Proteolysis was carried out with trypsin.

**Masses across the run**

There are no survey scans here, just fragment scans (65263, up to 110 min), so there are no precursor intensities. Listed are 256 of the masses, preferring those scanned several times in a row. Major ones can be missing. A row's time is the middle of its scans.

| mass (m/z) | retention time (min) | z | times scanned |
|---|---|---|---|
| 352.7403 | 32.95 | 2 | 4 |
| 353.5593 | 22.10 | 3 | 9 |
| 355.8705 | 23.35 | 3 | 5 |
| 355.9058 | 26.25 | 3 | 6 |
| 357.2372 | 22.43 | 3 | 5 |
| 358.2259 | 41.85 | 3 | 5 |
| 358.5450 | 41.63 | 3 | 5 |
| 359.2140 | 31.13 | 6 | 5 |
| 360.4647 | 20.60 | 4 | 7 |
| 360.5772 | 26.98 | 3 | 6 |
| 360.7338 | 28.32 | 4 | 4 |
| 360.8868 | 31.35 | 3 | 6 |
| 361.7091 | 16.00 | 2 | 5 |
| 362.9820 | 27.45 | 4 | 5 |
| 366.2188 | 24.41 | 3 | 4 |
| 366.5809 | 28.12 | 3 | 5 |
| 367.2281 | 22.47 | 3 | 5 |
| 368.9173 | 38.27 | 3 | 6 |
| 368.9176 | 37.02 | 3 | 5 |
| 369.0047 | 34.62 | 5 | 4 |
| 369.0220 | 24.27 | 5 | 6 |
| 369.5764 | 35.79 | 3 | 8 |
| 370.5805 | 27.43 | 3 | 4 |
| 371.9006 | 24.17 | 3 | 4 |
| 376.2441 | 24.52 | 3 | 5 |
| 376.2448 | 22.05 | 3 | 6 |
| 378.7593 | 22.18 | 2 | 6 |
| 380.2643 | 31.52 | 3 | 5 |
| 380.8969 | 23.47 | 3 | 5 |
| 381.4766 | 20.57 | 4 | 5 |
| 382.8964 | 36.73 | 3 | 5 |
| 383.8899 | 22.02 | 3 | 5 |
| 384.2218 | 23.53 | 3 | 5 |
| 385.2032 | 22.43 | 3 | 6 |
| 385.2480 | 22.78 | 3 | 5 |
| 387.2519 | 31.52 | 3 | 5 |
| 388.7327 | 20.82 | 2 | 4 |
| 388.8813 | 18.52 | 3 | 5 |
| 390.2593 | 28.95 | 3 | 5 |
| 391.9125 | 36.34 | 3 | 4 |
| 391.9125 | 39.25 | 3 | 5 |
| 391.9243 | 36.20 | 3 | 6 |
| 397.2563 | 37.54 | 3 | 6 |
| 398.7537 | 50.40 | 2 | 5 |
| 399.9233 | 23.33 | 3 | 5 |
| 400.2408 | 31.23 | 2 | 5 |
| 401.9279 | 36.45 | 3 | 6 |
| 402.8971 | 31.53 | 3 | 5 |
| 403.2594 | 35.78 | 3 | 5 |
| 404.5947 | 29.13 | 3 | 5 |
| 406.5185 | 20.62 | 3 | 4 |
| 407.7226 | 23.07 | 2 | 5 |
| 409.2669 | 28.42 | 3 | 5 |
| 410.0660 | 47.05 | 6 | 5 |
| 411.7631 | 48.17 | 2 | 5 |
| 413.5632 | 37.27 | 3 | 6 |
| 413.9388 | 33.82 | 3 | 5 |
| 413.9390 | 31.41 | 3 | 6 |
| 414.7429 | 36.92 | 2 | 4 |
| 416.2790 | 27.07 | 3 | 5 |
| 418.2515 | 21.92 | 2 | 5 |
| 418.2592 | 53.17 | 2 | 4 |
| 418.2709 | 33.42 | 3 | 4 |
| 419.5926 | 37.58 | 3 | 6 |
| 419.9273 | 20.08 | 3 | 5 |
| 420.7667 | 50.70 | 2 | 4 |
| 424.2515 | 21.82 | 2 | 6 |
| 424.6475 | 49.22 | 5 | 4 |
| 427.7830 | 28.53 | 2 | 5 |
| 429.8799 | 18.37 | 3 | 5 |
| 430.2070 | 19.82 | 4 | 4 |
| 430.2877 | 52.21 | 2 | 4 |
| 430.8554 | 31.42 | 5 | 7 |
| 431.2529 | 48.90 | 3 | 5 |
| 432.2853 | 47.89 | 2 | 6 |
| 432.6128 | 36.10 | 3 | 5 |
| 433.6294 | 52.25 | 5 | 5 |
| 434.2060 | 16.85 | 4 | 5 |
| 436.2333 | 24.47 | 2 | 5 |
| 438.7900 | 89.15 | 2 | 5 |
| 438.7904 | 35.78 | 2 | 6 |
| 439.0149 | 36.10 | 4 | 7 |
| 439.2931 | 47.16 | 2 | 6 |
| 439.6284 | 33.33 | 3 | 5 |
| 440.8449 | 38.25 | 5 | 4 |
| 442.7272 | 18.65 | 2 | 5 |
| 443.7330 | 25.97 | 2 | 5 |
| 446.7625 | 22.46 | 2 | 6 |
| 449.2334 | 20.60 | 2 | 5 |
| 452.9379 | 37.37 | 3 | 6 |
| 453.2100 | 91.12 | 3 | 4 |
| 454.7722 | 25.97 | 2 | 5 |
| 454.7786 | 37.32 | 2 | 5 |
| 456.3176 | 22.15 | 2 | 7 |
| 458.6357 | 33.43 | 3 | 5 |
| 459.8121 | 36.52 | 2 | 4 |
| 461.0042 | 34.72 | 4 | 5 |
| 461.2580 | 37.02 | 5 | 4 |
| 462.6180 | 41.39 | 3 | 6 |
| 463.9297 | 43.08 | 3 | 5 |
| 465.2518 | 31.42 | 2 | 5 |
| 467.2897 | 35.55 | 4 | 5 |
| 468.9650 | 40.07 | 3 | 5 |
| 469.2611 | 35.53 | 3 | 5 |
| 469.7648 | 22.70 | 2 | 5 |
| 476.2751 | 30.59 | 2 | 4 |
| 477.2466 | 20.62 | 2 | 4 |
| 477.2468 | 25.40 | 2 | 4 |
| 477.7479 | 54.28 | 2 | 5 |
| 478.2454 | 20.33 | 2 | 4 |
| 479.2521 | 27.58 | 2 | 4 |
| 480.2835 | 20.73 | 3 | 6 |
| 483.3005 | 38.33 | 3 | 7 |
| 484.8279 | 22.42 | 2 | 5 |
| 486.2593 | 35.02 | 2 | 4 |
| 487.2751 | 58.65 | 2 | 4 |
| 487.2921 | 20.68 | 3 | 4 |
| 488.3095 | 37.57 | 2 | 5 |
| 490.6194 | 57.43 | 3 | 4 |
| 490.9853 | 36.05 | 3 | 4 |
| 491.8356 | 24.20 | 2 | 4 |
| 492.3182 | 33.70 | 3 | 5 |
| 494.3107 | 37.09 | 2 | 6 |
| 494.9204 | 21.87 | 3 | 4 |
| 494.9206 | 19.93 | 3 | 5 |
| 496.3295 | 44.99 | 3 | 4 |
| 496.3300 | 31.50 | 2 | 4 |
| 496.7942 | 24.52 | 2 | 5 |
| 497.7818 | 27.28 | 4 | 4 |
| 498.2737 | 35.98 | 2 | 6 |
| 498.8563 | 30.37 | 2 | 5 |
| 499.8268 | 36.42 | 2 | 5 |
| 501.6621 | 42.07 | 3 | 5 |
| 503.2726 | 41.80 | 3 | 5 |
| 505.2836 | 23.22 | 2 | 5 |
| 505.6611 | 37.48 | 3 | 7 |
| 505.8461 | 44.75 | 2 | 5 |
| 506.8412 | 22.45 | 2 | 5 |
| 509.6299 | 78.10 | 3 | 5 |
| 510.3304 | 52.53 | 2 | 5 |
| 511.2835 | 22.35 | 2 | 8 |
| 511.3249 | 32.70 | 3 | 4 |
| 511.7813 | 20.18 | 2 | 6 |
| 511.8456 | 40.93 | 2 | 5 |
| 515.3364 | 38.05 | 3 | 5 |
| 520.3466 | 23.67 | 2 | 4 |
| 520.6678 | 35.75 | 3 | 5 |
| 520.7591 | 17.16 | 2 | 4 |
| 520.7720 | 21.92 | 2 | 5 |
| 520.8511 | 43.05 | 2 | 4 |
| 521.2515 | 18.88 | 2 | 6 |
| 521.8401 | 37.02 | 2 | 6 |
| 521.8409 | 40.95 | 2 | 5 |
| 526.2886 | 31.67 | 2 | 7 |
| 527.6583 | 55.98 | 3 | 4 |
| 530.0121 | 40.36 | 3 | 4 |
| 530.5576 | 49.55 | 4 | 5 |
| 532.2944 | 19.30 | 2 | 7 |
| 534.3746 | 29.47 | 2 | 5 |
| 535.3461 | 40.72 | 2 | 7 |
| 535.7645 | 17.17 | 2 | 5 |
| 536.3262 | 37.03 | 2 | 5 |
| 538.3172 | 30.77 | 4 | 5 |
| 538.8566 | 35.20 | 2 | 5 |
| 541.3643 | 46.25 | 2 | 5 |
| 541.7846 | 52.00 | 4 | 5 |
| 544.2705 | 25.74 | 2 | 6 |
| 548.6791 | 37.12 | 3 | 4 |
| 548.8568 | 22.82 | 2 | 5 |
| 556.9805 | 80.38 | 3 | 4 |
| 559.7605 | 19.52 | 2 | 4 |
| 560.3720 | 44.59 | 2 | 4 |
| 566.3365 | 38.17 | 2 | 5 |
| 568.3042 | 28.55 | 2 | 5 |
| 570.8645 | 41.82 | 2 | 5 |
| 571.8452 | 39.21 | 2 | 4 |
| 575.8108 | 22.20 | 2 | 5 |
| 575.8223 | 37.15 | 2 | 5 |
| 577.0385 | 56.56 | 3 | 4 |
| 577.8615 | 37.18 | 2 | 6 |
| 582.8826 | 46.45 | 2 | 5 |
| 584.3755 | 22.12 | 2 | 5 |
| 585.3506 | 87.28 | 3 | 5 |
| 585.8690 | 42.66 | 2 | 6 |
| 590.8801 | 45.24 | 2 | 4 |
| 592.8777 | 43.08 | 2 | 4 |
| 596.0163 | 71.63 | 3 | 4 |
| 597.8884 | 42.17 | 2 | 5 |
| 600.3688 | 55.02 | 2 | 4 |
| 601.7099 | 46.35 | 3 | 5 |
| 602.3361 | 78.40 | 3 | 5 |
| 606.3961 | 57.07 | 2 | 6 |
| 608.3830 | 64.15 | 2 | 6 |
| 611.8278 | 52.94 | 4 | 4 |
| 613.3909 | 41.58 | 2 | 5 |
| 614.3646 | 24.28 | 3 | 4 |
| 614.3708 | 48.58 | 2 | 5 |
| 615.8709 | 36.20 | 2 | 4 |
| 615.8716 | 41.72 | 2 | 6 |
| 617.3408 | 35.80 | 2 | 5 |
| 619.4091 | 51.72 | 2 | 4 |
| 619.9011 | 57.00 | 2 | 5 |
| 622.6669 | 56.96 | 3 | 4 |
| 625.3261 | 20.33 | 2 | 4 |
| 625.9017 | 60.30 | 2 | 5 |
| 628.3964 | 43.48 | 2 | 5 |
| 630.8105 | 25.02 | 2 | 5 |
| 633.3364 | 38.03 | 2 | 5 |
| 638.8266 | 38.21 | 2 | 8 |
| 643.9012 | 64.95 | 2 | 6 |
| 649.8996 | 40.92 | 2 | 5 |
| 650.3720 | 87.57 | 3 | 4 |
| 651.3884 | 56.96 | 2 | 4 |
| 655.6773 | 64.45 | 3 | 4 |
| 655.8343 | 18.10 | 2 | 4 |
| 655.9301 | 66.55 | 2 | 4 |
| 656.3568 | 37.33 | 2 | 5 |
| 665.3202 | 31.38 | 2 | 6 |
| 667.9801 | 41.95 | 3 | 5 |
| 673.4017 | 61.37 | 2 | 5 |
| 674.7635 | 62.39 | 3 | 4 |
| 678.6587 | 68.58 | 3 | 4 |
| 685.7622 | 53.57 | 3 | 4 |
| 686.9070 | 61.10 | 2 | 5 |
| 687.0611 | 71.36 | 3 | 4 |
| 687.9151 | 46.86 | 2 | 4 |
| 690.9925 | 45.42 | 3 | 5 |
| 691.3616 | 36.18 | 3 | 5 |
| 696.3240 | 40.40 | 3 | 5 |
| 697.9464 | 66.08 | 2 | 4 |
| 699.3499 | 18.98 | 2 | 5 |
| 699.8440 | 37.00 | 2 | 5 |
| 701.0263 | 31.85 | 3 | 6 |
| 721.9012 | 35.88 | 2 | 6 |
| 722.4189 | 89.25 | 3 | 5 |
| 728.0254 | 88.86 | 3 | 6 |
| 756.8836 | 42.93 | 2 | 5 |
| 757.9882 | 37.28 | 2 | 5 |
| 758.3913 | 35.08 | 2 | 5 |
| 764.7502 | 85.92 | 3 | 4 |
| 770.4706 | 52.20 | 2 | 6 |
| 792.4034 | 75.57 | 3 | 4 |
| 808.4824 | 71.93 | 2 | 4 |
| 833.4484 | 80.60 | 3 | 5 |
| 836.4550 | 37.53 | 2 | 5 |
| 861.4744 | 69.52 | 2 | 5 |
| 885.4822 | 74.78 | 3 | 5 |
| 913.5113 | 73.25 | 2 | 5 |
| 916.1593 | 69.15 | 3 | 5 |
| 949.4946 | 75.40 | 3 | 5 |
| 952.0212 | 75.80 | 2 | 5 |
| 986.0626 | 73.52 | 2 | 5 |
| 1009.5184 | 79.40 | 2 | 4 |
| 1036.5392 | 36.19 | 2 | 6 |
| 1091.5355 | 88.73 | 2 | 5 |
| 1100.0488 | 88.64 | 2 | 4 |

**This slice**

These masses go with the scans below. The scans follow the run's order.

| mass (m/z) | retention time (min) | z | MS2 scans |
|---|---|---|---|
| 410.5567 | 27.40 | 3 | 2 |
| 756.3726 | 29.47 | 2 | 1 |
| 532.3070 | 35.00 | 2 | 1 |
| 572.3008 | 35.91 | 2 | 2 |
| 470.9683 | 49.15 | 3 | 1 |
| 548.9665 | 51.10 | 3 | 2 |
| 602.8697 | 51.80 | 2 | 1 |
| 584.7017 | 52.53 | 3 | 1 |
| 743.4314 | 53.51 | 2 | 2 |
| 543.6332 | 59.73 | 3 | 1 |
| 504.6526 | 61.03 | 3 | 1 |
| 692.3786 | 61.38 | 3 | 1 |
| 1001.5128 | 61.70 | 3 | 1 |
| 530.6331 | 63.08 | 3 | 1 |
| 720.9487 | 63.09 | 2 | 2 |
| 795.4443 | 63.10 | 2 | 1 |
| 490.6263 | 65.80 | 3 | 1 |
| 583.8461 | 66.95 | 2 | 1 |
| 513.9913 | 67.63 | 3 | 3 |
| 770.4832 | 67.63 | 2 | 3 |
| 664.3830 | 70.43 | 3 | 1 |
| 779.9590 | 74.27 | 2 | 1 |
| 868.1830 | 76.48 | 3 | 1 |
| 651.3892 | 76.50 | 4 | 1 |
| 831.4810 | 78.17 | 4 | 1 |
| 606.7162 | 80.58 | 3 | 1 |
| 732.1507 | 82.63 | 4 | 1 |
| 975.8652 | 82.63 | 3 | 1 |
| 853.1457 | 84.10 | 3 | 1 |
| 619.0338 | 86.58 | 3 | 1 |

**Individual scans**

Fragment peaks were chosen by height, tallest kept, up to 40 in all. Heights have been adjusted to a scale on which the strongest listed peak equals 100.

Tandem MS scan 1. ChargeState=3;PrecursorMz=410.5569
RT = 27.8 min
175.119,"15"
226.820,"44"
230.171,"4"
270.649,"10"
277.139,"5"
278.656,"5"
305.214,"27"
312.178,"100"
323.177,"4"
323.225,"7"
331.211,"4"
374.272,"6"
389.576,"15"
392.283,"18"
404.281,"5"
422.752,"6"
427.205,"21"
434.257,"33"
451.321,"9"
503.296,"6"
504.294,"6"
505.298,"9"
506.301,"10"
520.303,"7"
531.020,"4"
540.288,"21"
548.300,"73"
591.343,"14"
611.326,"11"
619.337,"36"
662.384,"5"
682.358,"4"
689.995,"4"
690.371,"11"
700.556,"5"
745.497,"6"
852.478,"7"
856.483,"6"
Likeliest peptide: [TMTpro]-ENAALDHR
P(correct): 0.99
Could also be: none in contention
Peak labels:
- y2, 312.178
- b2, 548.300
- b3, 619.337
- b1, 434.257
- cleaved tag, 305.214
- y4, 540.288
- y3, 427.205
- y1, 175.119
- a3, 591.343
- y5, 611.326
- b4, 690.371
- y4^2, 270.649
- a2, 520.303
- y6, 682.358

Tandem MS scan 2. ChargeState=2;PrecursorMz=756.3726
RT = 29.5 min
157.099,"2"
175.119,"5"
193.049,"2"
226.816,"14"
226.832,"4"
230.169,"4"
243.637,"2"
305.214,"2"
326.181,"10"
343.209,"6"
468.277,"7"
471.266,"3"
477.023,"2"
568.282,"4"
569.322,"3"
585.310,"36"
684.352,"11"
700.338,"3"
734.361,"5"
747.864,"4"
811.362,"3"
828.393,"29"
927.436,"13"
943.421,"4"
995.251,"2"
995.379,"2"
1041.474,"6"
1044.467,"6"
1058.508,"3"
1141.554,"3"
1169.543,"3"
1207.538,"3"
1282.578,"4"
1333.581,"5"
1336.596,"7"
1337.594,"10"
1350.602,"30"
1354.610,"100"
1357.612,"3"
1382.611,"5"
Likeliest peptide: [TMTpro]-YTDQDNQPAR
P(correct): 0.99
Could also be: none in contention
Peak labels:
- y5, 585.310
- y7, 828.393
- b5, 927.436
- b3, 684.352
- y3-NH3, 326.181
- b1, 468.277
- y9, 1044.467
- b6, 1041.474
- y3, 343.209
- y1, 175.119
- y5-NH3, 568.282
- y8, 943.421
- precursor-NH3^2, 747.864
- b7, 1169.543
- y4, 471.266
- b2, 569.322
- y7-NH3, 811.362
- y6, 700.338
- cleaved tag, 305.214

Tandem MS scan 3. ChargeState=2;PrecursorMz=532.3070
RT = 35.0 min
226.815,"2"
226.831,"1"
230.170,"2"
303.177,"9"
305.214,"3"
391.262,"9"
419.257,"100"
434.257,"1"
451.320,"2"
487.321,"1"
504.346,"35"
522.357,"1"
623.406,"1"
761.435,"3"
Likeliest peptide: not identified

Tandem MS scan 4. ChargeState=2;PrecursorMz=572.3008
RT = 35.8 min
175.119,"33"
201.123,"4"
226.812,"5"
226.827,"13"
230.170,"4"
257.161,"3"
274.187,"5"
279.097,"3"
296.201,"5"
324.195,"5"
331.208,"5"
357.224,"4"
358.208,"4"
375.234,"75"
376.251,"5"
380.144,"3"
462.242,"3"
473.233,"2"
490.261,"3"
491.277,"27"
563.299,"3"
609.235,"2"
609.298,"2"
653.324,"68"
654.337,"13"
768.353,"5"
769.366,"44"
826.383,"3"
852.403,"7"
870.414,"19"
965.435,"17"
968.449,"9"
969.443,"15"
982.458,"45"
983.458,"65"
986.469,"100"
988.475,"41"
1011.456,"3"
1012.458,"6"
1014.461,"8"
Likeliest peptide: [TMTpro]-ADYDTVR
P(correct): 0.99
Could also be: none in contention
Peak labels:
- y3, 375.234
- y5, 653.324
- b4, 769.366
- y1, 175.119
- b2, 491.277
- b5, 870.414
- b3, 654.337
- b5-H2O, 852.403
- y6, 768.353
- b1, 376.251
- y2, 274.187
- y3-NH3, 358.208
- y3-H2O, 357.224
- internal TV, 201.123
- precursor-H2O^2, 563.299
- y2-NH3, 257.161
- y4, 490.261
- internal DY, 279.097
- internal YDT, 380.144
- y4-NH3, 473.233

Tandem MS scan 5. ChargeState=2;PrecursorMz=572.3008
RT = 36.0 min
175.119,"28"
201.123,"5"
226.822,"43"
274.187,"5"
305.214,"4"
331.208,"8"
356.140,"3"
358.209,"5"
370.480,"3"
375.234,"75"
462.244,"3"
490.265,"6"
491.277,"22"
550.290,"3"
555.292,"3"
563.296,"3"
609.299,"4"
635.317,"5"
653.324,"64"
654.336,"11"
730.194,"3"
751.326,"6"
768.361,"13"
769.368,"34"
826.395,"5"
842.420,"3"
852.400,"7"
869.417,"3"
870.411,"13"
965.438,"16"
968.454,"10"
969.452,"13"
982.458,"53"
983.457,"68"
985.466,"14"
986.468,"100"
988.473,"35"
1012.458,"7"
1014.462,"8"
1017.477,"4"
Same precursor as scan 4 and at about the same time. Recurring here: scan 4's b3, b4, b5, y1, y2, y3, y4 and y5.
Likeliest peptide: [TMTpro]-ADYDTVR
P(correct): 0.99
Could also be: none in contention
Peak labels:
- y3, 375.234
- y5, 653.324
- b4, 769.368
- y1, 175.119
- b2, 491.277
- b5, 870.411
- b3, 654.336
- b5-H2O, 852.400
- y4, 490.265
- y6-NH3, 751.326
- y2, 274.187
- internal TV, 201.123
- y5-H2O, 635.317
- y3-NH3, 358.209
- cleaved tag, 305.214
- precursor-H2O^2, 563.296
- a5, 842.420

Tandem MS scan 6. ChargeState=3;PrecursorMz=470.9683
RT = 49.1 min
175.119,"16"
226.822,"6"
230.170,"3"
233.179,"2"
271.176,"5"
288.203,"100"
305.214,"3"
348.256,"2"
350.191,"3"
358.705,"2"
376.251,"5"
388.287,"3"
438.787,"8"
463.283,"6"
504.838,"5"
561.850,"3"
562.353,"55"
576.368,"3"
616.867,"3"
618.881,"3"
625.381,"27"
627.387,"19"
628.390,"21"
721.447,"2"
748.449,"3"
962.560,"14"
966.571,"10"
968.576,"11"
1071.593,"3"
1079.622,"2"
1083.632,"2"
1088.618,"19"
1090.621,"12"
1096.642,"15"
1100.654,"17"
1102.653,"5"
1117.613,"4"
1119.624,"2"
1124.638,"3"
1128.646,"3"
Likeliest peptide: [TMTpro]-ASLK[TMTpro]DIR
P(correct): 0.90
Could also be: none in contention
Peak labels:
- y2, 288.203
- b5^2, 562.353
- y1, 175.119
- b2, 463.283
- y2-NH3, 271.176
- b4^2, 504.838
- b1, 376.251
- cleaved tag, 305.214
- internal SLK[TMTpro]D, 748.449
- b3, 576.368
- a1, 348.256

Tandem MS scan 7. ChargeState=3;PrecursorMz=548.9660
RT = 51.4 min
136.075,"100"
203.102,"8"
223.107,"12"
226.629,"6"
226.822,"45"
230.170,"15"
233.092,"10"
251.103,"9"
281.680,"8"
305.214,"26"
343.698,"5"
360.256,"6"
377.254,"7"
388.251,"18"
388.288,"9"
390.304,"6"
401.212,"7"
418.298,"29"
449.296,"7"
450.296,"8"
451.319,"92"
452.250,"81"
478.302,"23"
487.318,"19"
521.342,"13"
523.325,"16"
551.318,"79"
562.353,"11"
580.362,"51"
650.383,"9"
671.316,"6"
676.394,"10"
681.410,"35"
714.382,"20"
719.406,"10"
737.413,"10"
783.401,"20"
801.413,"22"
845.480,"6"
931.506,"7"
Likeliest peptide: [TMTpro]-M[Oxidation]VYSYTEK[TMTpro]
P(correct): 0.99
Could also be: none in contention
Peak labels:
- imm Y, 136.075
- y1, 451.319
- b1, 452.250
- b2, 551.318
- y2, 580.362
- y3, 681.410
- cleaved tag, 305.214
- b4, 801.413
- b3, 714.382
- b4-H2O, 783.401
- b2-CH4SO, 487.318
- a2, 523.325
- internal YS-CO, 223.107
- y2-H2O, 562.353
- internal YS-H2O, 233.092
- b4-CH4SO, 737.413
- b3-CH4SO, 650.383
- internal YS, 251.103
- y2-H2O^2, 281.680
- y5, 931.506

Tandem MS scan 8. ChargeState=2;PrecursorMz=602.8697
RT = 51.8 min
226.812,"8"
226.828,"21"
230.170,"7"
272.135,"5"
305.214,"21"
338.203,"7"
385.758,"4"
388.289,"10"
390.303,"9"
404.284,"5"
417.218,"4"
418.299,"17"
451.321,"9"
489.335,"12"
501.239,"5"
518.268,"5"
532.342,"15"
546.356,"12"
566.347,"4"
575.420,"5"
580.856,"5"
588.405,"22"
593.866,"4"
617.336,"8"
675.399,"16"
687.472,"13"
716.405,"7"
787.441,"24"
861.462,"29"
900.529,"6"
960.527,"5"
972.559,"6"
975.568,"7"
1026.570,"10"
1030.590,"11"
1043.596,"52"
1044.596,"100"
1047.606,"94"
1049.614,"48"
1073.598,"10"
Likeliest peptide: [TMTpro]-IAVVTGANR
P(correct): 0.99
Could also be: none in contention
Peak labels:
- y8, 787.441
- b3, 588.405
- cleaved tag, 305.214
- b1, 418.299
- b4, 687.472
- b2, 489.335
- a1, 390.303
- y6, 617.336
- y7, 716.405
- y2-NH3, 272.135
- y5-NH3, 501.239
- y5, 518.268
- y4, 417.218
- precursor-H2O^2, 593.866

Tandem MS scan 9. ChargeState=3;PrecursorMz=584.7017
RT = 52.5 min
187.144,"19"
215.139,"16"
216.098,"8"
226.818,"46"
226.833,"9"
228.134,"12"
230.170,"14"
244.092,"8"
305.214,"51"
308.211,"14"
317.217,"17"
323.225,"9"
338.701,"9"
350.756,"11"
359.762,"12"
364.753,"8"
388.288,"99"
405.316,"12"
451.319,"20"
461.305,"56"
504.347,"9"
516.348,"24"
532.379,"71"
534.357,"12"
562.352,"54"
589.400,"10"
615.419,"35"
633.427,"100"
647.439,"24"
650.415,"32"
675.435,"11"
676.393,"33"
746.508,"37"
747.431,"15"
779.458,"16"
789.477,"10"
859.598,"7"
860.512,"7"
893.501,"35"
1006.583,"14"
Likeliest peptide: VK[TMTpro]TLLNEK[TMTpro]AGA
P(correct): 0.99
Could also be: none in contention
Peak labels:
- b3, 633.427
- b2, 532.379
- cleaved tag, 305.214
- b4, 746.508
- b3-H2O, 615.419
- y6, 893.501
- internal NEK[TMTpro], 676.393
- y4, 650.415
- internal K[TMTpro]TL, 647.439
- b3^2, 317.217
- y5, 779.458
- internal NEK[TMTpro]A, 747.431
- y7, 1006.583
- b3-H2O^2, 308.211
- internal LNEK[TMTpro], 789.477
- b4-H2O^2, 364.753
- b5, 859.598

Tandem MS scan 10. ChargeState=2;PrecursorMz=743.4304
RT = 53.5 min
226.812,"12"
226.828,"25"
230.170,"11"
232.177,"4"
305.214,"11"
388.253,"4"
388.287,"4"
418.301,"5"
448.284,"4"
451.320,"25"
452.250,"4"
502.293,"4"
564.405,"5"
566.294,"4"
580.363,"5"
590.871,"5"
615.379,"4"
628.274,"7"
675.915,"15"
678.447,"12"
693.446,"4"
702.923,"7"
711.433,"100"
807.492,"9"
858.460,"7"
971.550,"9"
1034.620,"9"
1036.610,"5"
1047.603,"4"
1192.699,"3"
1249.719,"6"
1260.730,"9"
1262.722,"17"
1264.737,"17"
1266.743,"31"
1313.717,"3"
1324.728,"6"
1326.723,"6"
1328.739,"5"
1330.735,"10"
Likeliest peptide: [TMTpro]-M[Oxidation]NIENLK[TMTpro]
P(correct): 0.95
Could also be: none in contention
Peak labels:
- precursor-CH4SO^2, 711.433
- y1, 451.320
- y3, 678.447
- cleaved tag, 305.214
- y4, 807.492
- y6, 1034.620
- b6-CH4SO, 971.550
- b5-CH4SO, 858.460
- y2, 564.405
- b1, 452.250
- b2-CH4SO, 502.293
- b2, 566.294
- b3-CH4SO, 615.379

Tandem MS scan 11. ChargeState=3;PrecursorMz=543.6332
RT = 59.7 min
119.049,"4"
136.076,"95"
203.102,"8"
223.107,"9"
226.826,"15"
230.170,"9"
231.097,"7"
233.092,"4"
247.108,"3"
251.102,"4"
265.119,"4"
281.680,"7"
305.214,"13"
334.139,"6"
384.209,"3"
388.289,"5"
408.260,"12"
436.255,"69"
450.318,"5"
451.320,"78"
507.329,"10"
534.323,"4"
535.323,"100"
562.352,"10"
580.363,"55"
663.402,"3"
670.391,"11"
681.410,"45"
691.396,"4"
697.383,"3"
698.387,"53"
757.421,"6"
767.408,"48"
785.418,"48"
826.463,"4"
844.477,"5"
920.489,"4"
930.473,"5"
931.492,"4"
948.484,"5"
Against scan 7, the neutral mass is about 16.00 Da lighter. Shared peaks include that scan's y1, y2 and y3. Shifted by that mass: scan 7's b1 to 436.255, b2 to 535.323, b3 to 698.387, b4 to 785.418.
Likeliest peptide: [TMTpro]-MVYSYTEK[TMTpro]
P(correct): 0.99
Could also be: none in contention
Peak labels:
- b2, 535.323
- imm Y, 136.076
- y1, 451.320
- b1, 436.255
- y2, 580.363
- b3, 698.387
- b4, 785.418
- b4-H2O, 767.408
- y3, 681.410
- cleaved tag, 305.214
- a1, 408.260
- a3, 670.391
- y2-H2O, 562.352
- a2, 507.329
- internal YS-CO, 223.107
- internal TE-CO, 203.102
- y2-H2O^2, 281.680
- internal TE, 231.097
- a4, 757.421
- b5, 948.484
- b5-H2O, 930.473
- y4, 844.477
- internal YT, 265.119
- internal YS-H2O, 233.092
- a5, 920.489
- y4-H2O, 826.463
- internal YS, 251.102
- y3-H2O, 663.402
- internal YT-H2O, 247.108

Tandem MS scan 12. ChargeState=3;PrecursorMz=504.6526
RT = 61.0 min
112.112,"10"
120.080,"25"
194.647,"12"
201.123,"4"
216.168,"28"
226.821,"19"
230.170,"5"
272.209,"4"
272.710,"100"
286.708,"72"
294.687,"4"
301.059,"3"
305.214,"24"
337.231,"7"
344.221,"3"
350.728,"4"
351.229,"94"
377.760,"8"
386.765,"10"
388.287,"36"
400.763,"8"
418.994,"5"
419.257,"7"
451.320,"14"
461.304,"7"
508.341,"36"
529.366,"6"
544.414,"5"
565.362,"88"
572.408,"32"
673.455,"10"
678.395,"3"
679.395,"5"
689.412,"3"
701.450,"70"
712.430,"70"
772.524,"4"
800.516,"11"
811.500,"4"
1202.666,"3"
Likeliest peptide: no reliable match

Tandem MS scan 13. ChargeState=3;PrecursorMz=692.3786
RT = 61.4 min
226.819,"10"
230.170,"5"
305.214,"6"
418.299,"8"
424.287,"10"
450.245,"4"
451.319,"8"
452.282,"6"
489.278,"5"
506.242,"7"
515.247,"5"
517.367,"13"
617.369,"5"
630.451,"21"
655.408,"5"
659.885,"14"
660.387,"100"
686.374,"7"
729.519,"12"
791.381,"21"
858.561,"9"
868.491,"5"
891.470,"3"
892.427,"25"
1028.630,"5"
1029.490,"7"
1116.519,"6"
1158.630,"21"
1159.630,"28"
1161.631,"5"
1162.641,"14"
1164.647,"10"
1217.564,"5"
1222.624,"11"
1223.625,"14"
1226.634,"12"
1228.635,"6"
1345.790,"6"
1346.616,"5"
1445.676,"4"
Likeliest peptide: [TMTpro]-IVLVETSHTGNMGSVAR
P(correct): 0.99
Could also be: none in contention
Peak labels:
- y9, 892.427
- y8, 791.381
- b3, 630.451
- b2, 517.367
- b4, 729.519
- b5, 858.561
- b1, 418.299
- precursor-H2O^3, 686.374
- y10-H2O^2, 506.242
- y10, 1029.490
- y11, 1116.519
- cleaved tag, 305.214
- b7-H2O, 1028.630
- y10^2, 515.247
- y13, 1346.616
- y12, 1217.564
- y5, 489.278
- y14, 1445.676

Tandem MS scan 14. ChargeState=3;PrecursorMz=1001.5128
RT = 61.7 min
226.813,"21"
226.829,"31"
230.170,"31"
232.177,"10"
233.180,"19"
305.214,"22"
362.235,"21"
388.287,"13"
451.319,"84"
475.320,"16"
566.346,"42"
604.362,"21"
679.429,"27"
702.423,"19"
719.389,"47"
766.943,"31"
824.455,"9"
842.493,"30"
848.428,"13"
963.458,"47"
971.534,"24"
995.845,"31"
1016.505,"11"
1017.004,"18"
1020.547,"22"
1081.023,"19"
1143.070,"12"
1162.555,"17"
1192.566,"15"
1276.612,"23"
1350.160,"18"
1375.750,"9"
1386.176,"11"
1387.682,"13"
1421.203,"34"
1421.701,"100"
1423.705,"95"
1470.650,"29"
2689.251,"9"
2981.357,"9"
Likeliest peptide: [TMTpro]-GLEDEDTQYDEK[TMTpro]EYIDK[TMTpro]
P(correct): 0.99
Could also be: none in contention
Peak labels:
- y1, 451.319
- b6, 963.458
- b4, 719.389
- y2, 566.346
- y7^2, 766.943
- precursor-NH3^3, 995.845
- y4, 842.493
- b10, 1470.650
- y3, 679.429
- y5, 971.534
- b16^2, 1276.612
- y11^2, 1020.547
- cleaved tag, 305.214
- b3, 604.362
- b1, 362.235
- y6^2, 702.423
- b13^2, 1081.023
- b12^2 iso1, 1017.004
- b14^2, 1162.555
- b2, 475.320
- b8, 1192.566
- b5, 848.428
- b12^2, 1016.505
- y8^2, 824.455

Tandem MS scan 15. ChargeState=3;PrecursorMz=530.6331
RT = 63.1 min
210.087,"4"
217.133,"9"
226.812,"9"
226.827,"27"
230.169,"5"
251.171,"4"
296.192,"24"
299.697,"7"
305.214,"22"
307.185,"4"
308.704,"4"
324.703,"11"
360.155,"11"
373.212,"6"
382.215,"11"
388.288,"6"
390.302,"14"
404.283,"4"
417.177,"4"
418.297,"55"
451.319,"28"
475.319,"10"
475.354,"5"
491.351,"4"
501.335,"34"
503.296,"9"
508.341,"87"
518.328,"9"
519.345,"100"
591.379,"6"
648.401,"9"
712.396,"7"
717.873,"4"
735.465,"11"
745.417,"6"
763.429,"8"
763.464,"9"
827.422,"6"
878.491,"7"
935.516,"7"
Likeliest peptide: [TMTpro]-ITPFN[Deamidated]GM[Oxidation]GK[TMTpro]
P(correct): 0.99
Could also be: none in contention
Peak labels:
- b2, 519.345
- y2, 508.341
- b1, 418.297
- b2-H2O, 501.335
- y1, 451.319
- cleaved tag, 305.214
- a1, 390.302
- internal PFN[Deamidated], 360.155
- b4, 763.464
- y4-CH4SO, 648.401
- y5-CH4SO, 763.429
- y4, 712.396
- b5, 878.491
- b6, 935.516
- y5, 827.422
- y3-CH4SO, 591.379
- a2, 491.351
- internal PFN[Deamidated]G, 417.177

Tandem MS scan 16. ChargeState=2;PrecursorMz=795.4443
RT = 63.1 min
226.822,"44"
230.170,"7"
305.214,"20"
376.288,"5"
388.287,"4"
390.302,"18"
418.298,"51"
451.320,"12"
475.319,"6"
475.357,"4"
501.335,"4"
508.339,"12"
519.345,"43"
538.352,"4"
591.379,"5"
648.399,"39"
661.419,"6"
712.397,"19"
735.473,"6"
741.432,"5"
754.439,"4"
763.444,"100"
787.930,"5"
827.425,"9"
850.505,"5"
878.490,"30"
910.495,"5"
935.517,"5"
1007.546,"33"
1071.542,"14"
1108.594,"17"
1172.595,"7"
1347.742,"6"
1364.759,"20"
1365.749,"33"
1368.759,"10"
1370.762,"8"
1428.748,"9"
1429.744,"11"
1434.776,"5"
Same neutral mass as scan 15, at another charge and at about the same time. The peaks in common include that scan's b1, b2, b5, b6, y1, y2, y4 and y5.
Likeliest peptide: [TMTpro]-ITPFN[Deamidated]GM[Oxidation]GK[TMTpro]
P(correct): 0.99
Could also be: none in contention
Peak labels:
- precursor-CH4SO^2, 763.444
- b1, 418.298
- b2, 519.345
- y4-CH4SO, 648.399
- y7-CH4SO, 1007.546
- b5, 878.490
- cleaved tag, 305.214
- y4, 712.397
- a1, 390.302
- y8-CH4SO, 1108.594
- y7, 1071.542
- y1, 451.320
- y2, 508.339
- y5, 827.425
- y8, 1172.595
- y3-CH4SO, 591.379
- y6-CH4SO, 910.495
- b6, 935.517
- b2-H2O, 501.335

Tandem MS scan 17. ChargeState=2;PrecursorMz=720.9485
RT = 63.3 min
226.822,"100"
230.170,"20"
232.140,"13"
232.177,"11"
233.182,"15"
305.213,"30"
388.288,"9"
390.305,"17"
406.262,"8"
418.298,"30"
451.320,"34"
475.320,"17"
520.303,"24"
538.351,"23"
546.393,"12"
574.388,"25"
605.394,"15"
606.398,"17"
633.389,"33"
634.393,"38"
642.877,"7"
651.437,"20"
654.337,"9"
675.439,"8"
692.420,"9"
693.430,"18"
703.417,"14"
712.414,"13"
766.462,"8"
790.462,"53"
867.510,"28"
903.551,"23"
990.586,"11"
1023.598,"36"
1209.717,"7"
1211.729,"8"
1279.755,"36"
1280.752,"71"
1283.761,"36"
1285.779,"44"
Likeliest peptide: [TMTpro]-LGVTDISK[TMTpro]
P(correct): 0.99
Could also be: none in contention
Peak labels:
- b5, 790.462
- y7, 1023.598
- y1, 451.320
- cleaved tag, 305.213
- b1, 418.298
- y5, 867.510
- b3, 574.388
- y2, 538.351
- b6, 903.551
- y3, 651.437
- b2, 475.320
- a1, 390.305
- a3, 546.393
- b7, 990.586
- y4, 766.462
- b4, 675.439

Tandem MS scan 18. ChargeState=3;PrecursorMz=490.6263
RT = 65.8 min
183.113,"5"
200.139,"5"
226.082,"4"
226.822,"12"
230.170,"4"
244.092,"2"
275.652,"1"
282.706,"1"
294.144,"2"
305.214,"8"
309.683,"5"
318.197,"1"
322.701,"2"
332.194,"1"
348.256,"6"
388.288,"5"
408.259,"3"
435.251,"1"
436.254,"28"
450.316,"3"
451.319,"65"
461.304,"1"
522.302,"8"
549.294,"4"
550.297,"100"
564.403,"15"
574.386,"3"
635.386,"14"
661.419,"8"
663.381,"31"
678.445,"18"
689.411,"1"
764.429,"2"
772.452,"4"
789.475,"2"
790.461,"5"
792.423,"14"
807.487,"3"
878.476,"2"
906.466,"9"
Compared with scan 10, this peptide measures about 15.99 Da lighter. The peaks in common include that scan's y1, y2, y3 and y4. Shifted by that mass: that scan's b1 to 436.254, b2 to 550.297.
Likeliest peptide: [TMTpro]-MNIENLK[TMTpro]
P(correct): 0.95
Could also be: none in contention
Peak labels:
- b2, 550.297
- y1, 451.319
- b3, 663.381
- b1, 436.254
- y3, 678.445
- y2, 564.403
- a3, 635.386
- b4, 792.423
- b5, 906.466
- y3-NH3, 661.419
- a2, 522.302
- cleaved tag, 305.214
- y4-NH3, 790.461
- internal EN-H2O, 226.082
- y4, 807.487
- a1, 408.259
- y4-H2O, 789.475
- a4, 764.429
- a5, 878.476
- internal EN, 244.092
- y2^2, 282.706

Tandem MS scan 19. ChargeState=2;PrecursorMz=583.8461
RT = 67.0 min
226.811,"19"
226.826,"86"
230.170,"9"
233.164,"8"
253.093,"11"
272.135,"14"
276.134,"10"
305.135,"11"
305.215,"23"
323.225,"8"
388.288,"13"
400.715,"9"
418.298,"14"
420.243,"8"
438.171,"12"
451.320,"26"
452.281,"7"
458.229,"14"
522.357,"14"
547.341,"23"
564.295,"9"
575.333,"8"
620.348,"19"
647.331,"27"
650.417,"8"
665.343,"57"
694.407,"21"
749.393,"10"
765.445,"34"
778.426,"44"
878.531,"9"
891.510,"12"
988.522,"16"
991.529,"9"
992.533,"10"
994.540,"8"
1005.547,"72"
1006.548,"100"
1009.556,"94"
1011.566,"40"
Likeliest peptide: [TMTpro]-LEFAINR
P(correct): 0.98
Could also be: none in contention
Peak labels:
- b4, 765.445
- cleaved tag, 305.215
- b2, 547.341
- b3, 694.407
- y5, 620.348
- b1, 418.298
- y2-NH3, 272.135
- y6, 749.393
- b5, 878.531
- precursor-NH3^2, 575.333

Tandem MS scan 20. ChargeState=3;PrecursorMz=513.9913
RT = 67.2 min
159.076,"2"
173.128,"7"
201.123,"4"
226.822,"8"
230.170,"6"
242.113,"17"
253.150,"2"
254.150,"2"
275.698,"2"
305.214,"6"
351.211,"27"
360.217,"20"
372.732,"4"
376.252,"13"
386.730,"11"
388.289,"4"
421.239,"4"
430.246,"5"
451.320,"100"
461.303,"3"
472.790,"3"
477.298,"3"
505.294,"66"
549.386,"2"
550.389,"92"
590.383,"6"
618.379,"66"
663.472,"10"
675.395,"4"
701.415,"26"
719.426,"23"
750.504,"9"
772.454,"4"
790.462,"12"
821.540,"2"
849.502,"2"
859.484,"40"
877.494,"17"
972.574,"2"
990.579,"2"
Likeliest peptide: [TMTpro]-AEITASLVK[TMTpro]
P(correct): 0.99
Could also be: none in contention
Peak labels:
- y1, 451.320
- y2, 550.389
- b3, 618.379
- b2, 505.294
- b6-H2O, 859.484
- b4-H2O, 701.415
- b4, 719.426
- b6, 877.494
- b1, 376.252
- b5, 790.462
- y3, 663.472
- y4, 750.504
- internal SL-CO, 173.128
- a3, 590.383
- cleaved tag, 305.214
- internal SL, 201.123
- b5-H2O, 772.454
- a2, 477.298
- y5, 821.540
- b7-H2O, 972.574
- a6, 849.502
- y2^2, 275.698
- internal AS, 159.076
- b7, 990.579

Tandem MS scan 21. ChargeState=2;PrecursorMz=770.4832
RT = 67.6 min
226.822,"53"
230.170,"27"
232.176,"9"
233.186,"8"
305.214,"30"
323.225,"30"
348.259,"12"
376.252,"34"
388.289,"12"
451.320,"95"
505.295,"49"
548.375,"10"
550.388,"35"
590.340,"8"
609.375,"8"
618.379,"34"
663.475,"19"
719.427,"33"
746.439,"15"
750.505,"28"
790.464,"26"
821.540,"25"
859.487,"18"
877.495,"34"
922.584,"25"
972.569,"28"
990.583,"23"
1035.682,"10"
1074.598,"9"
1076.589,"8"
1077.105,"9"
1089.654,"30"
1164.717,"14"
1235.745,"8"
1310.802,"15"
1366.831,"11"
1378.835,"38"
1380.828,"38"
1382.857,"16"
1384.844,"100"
Same neutral mass as scan 20, in a different charge state and at about the same time. Recurring here: that scan's b5, b6, b7, y1, y2, y3, y4 and y5.
Likeliest peptide: [TMTpro]-AEITASLVK[TMTpro]
P(correct): 0.99
Could also be: none in contention
Peak labels:
- y1, 451.320
- b2, 505.295
- y2, 550.388
- b1, 376.252
- b3, 618.379
- b6, 877.495
- b4, 719.427
- b8, 1089.654
- cleaved tag, 305.214
- b7-H2O, 972.569
- y4, 750.505
- b5, 790.464
- y5, 821.540
- y6, 922.584
- b7, 990.583
- y3, 663.475
- b6-H2O, 859.487
- y8, 1164.717
- a1, 348.259
- y7, 1035.682

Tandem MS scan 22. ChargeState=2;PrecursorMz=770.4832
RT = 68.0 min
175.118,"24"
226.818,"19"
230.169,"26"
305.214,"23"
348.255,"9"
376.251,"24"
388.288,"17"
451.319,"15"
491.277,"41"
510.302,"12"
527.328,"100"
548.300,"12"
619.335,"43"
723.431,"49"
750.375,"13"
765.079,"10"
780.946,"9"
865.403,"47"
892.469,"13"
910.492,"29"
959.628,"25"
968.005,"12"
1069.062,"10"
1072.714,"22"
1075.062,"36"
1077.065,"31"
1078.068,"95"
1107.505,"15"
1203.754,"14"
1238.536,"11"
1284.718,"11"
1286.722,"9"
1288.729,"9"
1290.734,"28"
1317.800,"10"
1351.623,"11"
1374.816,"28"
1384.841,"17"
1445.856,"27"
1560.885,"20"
Likeliest peptide: [TMTpro]-AEITASLVK[TMTpro]
P(correct): 0.90
Could also be: none in contention
Peak labels:
- b1, 376.251
- cleaved tag, 305.214
- y1, 451.319
- a1, 348.255
Further peaks fit a co-eluting peptide: [TMTpro]-ADGAMDAGNMLK[TMTpro]PALAR, 3+, precursor 770.76. Ions: y1 175.118, b2 491.277, y5 527.328, b3 548.300, b4 619.335, b5 750.375, b6 865.403, y6 959.628, y7 1072.714, b9 1107.505, y8 1203.754, y9 1317.800, b11 1351.623, y10 1374.816, y11 1445.856, y12 1560.885

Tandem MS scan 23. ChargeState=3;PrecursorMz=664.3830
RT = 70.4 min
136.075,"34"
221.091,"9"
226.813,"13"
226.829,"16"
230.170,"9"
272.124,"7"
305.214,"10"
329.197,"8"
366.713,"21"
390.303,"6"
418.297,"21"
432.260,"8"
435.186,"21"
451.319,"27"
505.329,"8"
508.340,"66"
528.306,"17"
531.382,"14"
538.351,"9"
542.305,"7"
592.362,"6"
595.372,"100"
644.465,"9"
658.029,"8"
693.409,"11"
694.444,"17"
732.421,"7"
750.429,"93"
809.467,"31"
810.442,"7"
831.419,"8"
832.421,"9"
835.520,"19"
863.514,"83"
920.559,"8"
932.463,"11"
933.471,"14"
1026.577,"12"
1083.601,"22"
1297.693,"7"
Likeliest peptide: [TMTpro]-LSSTGIYGVDVSGK[TMTpro]
P(correct): 0.99
Could also be: none in contention
Peak labels:
- y3, 595.372
- b5, 750.429
- b6, 863.514
- y2, 508.340
- imm Y, 136.075
- y5, 809.467
- y1, 451.319
- b8, 1083.601
- b1, 418.297
- internal YGVD, 435.186
- a6, 835.520
- y4, 694.444
- b7, 1026.577
- b4, 693.409
- cleaved tag, 305.214
- internal YG, 221.091
- b2, 505.329
- b5-H2O, 732.421
- internal GVD, 272.124
- b10, 1297.693
- b3, 592.362
- a1, 390.303

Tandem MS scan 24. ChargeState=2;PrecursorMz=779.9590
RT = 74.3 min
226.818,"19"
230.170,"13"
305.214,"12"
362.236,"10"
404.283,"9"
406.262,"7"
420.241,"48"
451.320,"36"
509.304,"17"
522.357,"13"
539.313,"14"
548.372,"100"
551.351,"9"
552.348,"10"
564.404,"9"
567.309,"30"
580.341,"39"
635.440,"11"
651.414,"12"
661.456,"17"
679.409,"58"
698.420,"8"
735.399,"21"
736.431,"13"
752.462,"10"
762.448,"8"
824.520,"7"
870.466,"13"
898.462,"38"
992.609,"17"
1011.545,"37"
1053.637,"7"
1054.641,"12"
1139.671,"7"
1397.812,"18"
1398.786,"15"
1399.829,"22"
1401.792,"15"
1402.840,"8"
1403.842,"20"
Likeliest peptide: [TMTpro]-DFPAYLPK[TMTpro]
P(correct): 0.99
Could also be: none in contention
Peak labels:
- y2, 548.372
- b1, 420.241
- b5, 898.462
- b6, 1011.545
- y1, 451.320
- b2, 567.309
- b4, 735.399
- y6, 992.609
- y3, 661.456
- a2, 539.313
- a5, 870.466
- cleaved tag, 305.214
- y4, 824.520
- y7, 1139.671

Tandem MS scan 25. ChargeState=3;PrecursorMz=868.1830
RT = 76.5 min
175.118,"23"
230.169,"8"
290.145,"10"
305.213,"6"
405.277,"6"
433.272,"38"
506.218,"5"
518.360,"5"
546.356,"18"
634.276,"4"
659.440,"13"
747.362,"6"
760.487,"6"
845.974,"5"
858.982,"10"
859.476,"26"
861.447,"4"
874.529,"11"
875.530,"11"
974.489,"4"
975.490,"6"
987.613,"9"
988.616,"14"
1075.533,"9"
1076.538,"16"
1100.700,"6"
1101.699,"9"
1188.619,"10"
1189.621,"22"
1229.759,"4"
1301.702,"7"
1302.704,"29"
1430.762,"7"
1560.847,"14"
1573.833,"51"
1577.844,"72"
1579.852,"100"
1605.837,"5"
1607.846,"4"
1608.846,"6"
Likeliest peptide: [TMTpro]-QK[TMTpro]AQEIQQAYELIK[TMTpro]
P(correct): 0.60
Could also be: something else, 0.40
Peak labels:
- b1, 433.272
- a1, 405.277
- cleaved tag, 305.213
Further peaks fit a co-eluting peptide: [TMTpro]-QILTNIIQSEDR, 2+, precursor 867.49. Ions: y1 175.118, y2 290.145, y4 506.218, b2 546.356, y5 634.276, b3 659.440, y6 747.362, b4 760.487, b5 874.529, y8 974.489, b6 987.613, y9 1075.533, b7 1100.700, y10 1188.619, y11 1301.702

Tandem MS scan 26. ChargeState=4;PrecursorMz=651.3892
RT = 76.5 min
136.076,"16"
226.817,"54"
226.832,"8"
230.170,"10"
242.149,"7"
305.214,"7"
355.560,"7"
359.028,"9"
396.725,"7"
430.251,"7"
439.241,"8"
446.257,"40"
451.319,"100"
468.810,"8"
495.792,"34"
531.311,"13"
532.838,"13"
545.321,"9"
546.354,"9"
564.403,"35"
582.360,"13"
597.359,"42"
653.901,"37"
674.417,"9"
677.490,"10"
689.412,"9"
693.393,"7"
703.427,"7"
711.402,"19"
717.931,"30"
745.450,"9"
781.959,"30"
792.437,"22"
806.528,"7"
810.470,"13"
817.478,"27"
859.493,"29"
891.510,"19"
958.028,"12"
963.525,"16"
Likeliest peptide: [TMTpro]-QK[TMTpro]AQEIQQAYELIK[TMTpro]
P(correct): 0.99
Could also be: none in contention
Peak labels:
- y1, 451.319
- b5^2, 597.359
- b6^2, 653.901
- y2, 564.403
- b7^2, 717.931
- b8^2, 781.959
- b9^2, 817.478
- b11^2, 963.525
- imm Y, 136.076
- b4^2, 532.838
- y3, 677.490
- b3^2, 468.810
- internal IQ, 242.149
- cleaved tag, 305.214
- y4, 806.528
Further peaks fit a co-eluting peptide: [TMTpro]-QLQANPWVEMK[TMTpro], 3+, precursor 651.37. Ions: b2 546.354, y2 582.360, b3 674.417, y3 711.402, b4 745.450, y4 810.470, b5 859.493

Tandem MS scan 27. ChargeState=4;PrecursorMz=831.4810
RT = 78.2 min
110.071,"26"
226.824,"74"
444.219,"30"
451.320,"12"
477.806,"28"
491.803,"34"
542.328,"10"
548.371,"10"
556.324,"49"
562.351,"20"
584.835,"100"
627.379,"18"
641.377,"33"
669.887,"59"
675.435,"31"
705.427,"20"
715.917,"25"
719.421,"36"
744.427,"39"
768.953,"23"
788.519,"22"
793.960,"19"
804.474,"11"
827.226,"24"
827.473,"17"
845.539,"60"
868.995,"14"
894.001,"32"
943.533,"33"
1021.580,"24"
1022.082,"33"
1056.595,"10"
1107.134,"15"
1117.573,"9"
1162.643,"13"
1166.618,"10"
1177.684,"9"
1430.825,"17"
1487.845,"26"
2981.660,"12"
Likeliest peptide: [TMTpro]-TGVILGHEGIGVVAEVGPGVTSLK[TMTpro]PGDR
P(correct): 0.99
Could also be: none in contention
Peak labels:
- b9^2, 584.835
- b6, 845.539
- b11^2, 669.887
- b8^2, 556.324
- y12^2, 744.427
- b12^2, 719.421
- b7^2, 491.803
- b10^2, 641.377
- y18^2 iso1, 1022.082
- y16^2, 943.533
- y15^2, 894.001
- b4, 675.435
- y4, 444.219
- imm H, 110.071
- y12, 1487.845
- y11^2, 715.917
- y18^2, 1021.580
- precursor-NH3^4, 827.226
- b13^2, 768.953
- b5, 788.519
- b3, 562.351
- y13^2, 793.960
- precursor-NH3^4 iso1, 827.473
- y11, 1430.825
- b15^2, 868.995
- y21-NH3^2, 1162.643
- b14^2, 804.474
- y8, 1177.684

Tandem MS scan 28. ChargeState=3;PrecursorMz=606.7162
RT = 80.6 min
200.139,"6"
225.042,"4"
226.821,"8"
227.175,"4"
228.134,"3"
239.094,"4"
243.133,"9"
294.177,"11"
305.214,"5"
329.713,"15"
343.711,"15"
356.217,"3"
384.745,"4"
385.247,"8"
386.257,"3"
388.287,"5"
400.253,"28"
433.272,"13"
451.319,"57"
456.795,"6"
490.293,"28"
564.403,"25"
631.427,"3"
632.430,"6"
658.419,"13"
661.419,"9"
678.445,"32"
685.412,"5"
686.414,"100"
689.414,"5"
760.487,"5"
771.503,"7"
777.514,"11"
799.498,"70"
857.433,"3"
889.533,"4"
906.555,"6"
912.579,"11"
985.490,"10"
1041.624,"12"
Likeliest peptide: [TMTpro]-QGPVILEVNLK[TMTpro]
P(correct): 0.99
Could also be: none in contention
Peak labels:
- b4, 686.414
- b5, 799.498
- y1, 451.319
- y3, 678.445
- b2, 490.293
- y2, 564.403
- a4, 658.419
- b1, 433.272
- b7, 1041.624
- b6, 912.579
- y4, 777.514
- y3-NH3, 661.419
- internal LE, 243.133
- a5, 771.503
- y5, 906.555
- internal NL-CO, 200.139
- y4-NH3, 760.487
- cleaved tag, 305.214
- internal IL, 227.175
- y5-NH3, 889.533
- internal ILE, 356.217
- internal NL, 228.134

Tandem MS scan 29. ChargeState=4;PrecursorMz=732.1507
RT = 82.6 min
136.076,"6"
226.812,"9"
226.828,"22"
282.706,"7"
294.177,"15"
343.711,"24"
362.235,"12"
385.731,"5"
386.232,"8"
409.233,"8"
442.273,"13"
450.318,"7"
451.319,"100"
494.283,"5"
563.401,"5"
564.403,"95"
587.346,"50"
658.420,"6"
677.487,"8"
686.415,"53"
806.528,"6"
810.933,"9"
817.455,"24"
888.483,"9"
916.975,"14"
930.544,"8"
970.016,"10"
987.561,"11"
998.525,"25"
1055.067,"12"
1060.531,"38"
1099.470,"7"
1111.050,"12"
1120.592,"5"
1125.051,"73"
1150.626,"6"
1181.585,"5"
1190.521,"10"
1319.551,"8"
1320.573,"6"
Likeliest peptide: [TMTpro]-GPQVMLGYWQRPDATDEIIK[TMTpro]
P(correct): 0.99
Could also be: none in contention
Peak labels:
- y1, 451.319
- y2, 564.403
- b17^2, 1125.051
- b4, 686.415
- b3, 587.346
- b16^2, 1060.531
- y14^2, 998.525
- b5, 817.455
- b13^2, 916.975
- b1, 362.235
- y15^2, 1055.067
- b7, 987.561
- y13^2, 970.016
- y12^2, 888.483
- b11^2, 810.933
- b6, 930.544
- y3, 677.487
- y2^2, 282.706
- a4, 658.420
- imm Y, 136.076
- b8, 1150.626
- y4, 806.528
- y16^2, 1120.592
- b18^2, 1181.585

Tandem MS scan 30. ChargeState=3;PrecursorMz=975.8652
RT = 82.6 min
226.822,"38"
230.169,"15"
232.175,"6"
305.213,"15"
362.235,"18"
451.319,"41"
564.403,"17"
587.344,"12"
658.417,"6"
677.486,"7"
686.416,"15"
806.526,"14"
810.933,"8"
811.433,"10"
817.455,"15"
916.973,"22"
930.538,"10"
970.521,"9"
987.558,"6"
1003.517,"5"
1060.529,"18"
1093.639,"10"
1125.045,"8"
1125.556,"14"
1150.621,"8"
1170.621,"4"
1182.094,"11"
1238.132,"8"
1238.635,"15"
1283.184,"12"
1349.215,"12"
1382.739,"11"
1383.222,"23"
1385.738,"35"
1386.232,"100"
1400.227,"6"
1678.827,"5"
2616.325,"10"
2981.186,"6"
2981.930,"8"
Same neutral mass as scan 29, at another charge and at about the same time. The peaks in common include that scan's b11^2, b13^2, b16^2, b17^2, y1, y2, y3 and y4.
Likeliest peptide: [TMTpro]-GPQVMLGYWQRPDATDEIIK[TMTpro]
P(correct): 0.99
Could also be: none in contention
Peak labels:
- y1, 451.319
- b13^2, 916.973
- b1, 362.235
- b16^2, 1060.529
- y2, 564.403
- b5, 817.455
- cleaved tag, 305.213
- b4, 686.416
- b19^2 iso1, 1238.635
- b17^2 iso1, 1125.556
- y4, 806.526
- b3, 587.344
- b6, 930.538
- b11^2 iso1, 811.433
- y7, 1093.639
- b19^2, 1238.132
- b11^2, 810.933
- b8, 1150.621
- b17^2, 1125.045
- y3, 677.486
- b7, 987.558
- a4, 658.417

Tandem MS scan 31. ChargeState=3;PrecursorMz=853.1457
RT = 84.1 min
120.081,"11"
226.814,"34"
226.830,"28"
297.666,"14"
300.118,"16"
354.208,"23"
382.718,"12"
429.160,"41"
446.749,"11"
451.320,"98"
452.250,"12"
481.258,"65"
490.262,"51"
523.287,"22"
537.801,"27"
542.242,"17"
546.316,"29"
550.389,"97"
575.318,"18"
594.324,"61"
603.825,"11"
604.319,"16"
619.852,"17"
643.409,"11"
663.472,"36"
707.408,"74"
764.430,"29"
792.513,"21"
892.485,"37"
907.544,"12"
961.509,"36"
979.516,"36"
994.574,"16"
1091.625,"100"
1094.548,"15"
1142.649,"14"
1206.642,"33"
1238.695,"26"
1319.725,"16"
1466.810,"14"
Likeliest peptide: [TMTpro]-M[Oxidation]AALGQSIGGIFPSDEIVK[TMTpro]
P(correct): 0.99
Could also be: none in contention
Peak labels:
- y7, 1091.625
- y1, 451.320
- y2, 550.389
- b4, 707.408
- b3, 594.324
- internal PSDE, 429.160
- b6, 892.485
- b7, 979.516
- y3, 663.472
- b7-H2O, 961.509
- b10, 1206.642
- b5, 764.430
- y7^2, 546.316
- y7-NH3^2, 537.801
- y8, 1238.695
- b2, 523.287
- y4, 792.513
- internal PSDEI, 542.242
- y8^2, 619.852
- y6, 994.574
- b11, 1319.725
- internal PSD, 300.118
- b12, 1466.810
- b10-CH4SO, 1142.649
- y5, 907.544
- b1, 452.250
- imm F, 120.081
- b4-CH4SO, 643.409

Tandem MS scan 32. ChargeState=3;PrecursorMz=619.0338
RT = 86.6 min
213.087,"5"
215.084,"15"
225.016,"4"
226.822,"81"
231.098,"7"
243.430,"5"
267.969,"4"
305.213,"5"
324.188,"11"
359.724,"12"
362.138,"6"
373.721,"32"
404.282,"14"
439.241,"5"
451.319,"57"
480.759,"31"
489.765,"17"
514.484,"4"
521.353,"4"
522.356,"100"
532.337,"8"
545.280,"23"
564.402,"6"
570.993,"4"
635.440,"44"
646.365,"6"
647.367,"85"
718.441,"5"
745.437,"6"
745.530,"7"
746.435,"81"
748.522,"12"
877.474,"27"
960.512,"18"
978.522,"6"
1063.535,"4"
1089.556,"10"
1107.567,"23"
Likeliest peptide: [TMTpro]-VQDVMTELIAK[TMTpro]
P(correct): 0.99
Could also be: none in contention
Peak labels:
- y2, 522.356
- b3, 647.367
- b4, 746.435
- y1, 451.319
- y3, 635.440
- b5, 877.474
- b7, 1107.567
- b6-H2O, 960.512
- b1, 404.282
- y4, 748.522
- b7-H2O, 1089.556
- b2, 532.337
- internal TE, 231.098
- b6, 978.522
- internal MTE, 362.138
- a4, 718.441
- internal TE-H2O, 213.087
- cleaved tag, 305.213

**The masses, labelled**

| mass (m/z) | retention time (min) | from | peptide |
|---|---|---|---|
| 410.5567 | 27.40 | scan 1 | [TMTpro]-ENAALDHR |
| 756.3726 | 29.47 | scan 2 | [TMTpro]-YTDQDNQPAR |
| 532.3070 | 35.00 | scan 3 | unassigned |
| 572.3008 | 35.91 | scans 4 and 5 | [TMTpro]-ADYDTVR |
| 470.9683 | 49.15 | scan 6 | [TMTpro]-ASLK[TMTpro]DIR |
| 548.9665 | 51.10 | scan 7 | [TMTpro]-M[Oxidation]VYSYTEK[TMTpro] |
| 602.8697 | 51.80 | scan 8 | [TMTpro]-IAVVTGANR |
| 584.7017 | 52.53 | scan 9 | VK[TMTpro]TLLNEK[TMTpro]AGA |
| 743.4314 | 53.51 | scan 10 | [TMTpro]-M[Oxidation]NIENLK[TMTpro] |
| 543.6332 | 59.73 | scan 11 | [TMTpro]-MVYSYTEK[TMTpro] |
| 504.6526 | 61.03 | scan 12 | unassigned |
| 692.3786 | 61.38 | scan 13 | [TMTpro]-IVLVETSHTGNMGSVAR |
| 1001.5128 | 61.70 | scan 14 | [TMTpro]-GLEDEDTQYDEK[TMTpro]EYIDK[TMTpro] |
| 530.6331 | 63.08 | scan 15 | [TMTpro]-ITPFN[Deamidated]GM[Oxidation]GK[TMTpro] |
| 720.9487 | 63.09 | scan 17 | [TMTpro]-LGVTDISK[TMTpro] |
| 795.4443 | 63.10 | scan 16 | [TMTpro]-ITPFN[Deamidated]GM[Oxidation]GK[TMTpro] |
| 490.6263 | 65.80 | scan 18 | [TMTpro]-MNIENLK[TMTpro] |
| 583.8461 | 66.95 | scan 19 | [TMTpro]-LEFAINR |
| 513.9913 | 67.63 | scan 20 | [TMTpro]-AEITASLVK[TMTpro] |
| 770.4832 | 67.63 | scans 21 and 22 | [TMTpro]-AEITASLVK[TMTpro] |
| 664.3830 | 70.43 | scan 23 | [TMTpro]-LSSTGIYGVDVSGK[TMTpro] |
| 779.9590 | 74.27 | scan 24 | [TMTpro]-DFPAYLPK[TMTpro] |
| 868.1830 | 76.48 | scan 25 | [TMTpro]-QK[TMTpro]AQEIQQAYELIK[TMTpro] (uncertain) |
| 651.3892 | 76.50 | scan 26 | [TMTpro]-QK[TMTpro]AQEIQQAYELIK[TMTpro] |
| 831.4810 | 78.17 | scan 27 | [TMTpro]-TGVILGHEGIGVVAEVGPGVTSLK[TMTpro]PGDR |
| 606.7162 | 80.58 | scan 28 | [TMTpro]-QGPVILEVNLK[TMTpro] |
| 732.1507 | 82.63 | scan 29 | [TMTpro]-GPQVMLGYWQRPDATDEIIK[TMTpro] |
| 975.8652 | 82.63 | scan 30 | [TMTpro]-GPQVMLGYWQRPDATDEIIK[TMTpro] |
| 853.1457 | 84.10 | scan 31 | [TMTpro]-M[Oxidation]AALGQSIGGIFPSDEIVK[TMTpro] |
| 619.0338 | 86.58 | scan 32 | [TMTpro]-VQDVMTELIAK[TMTpro] |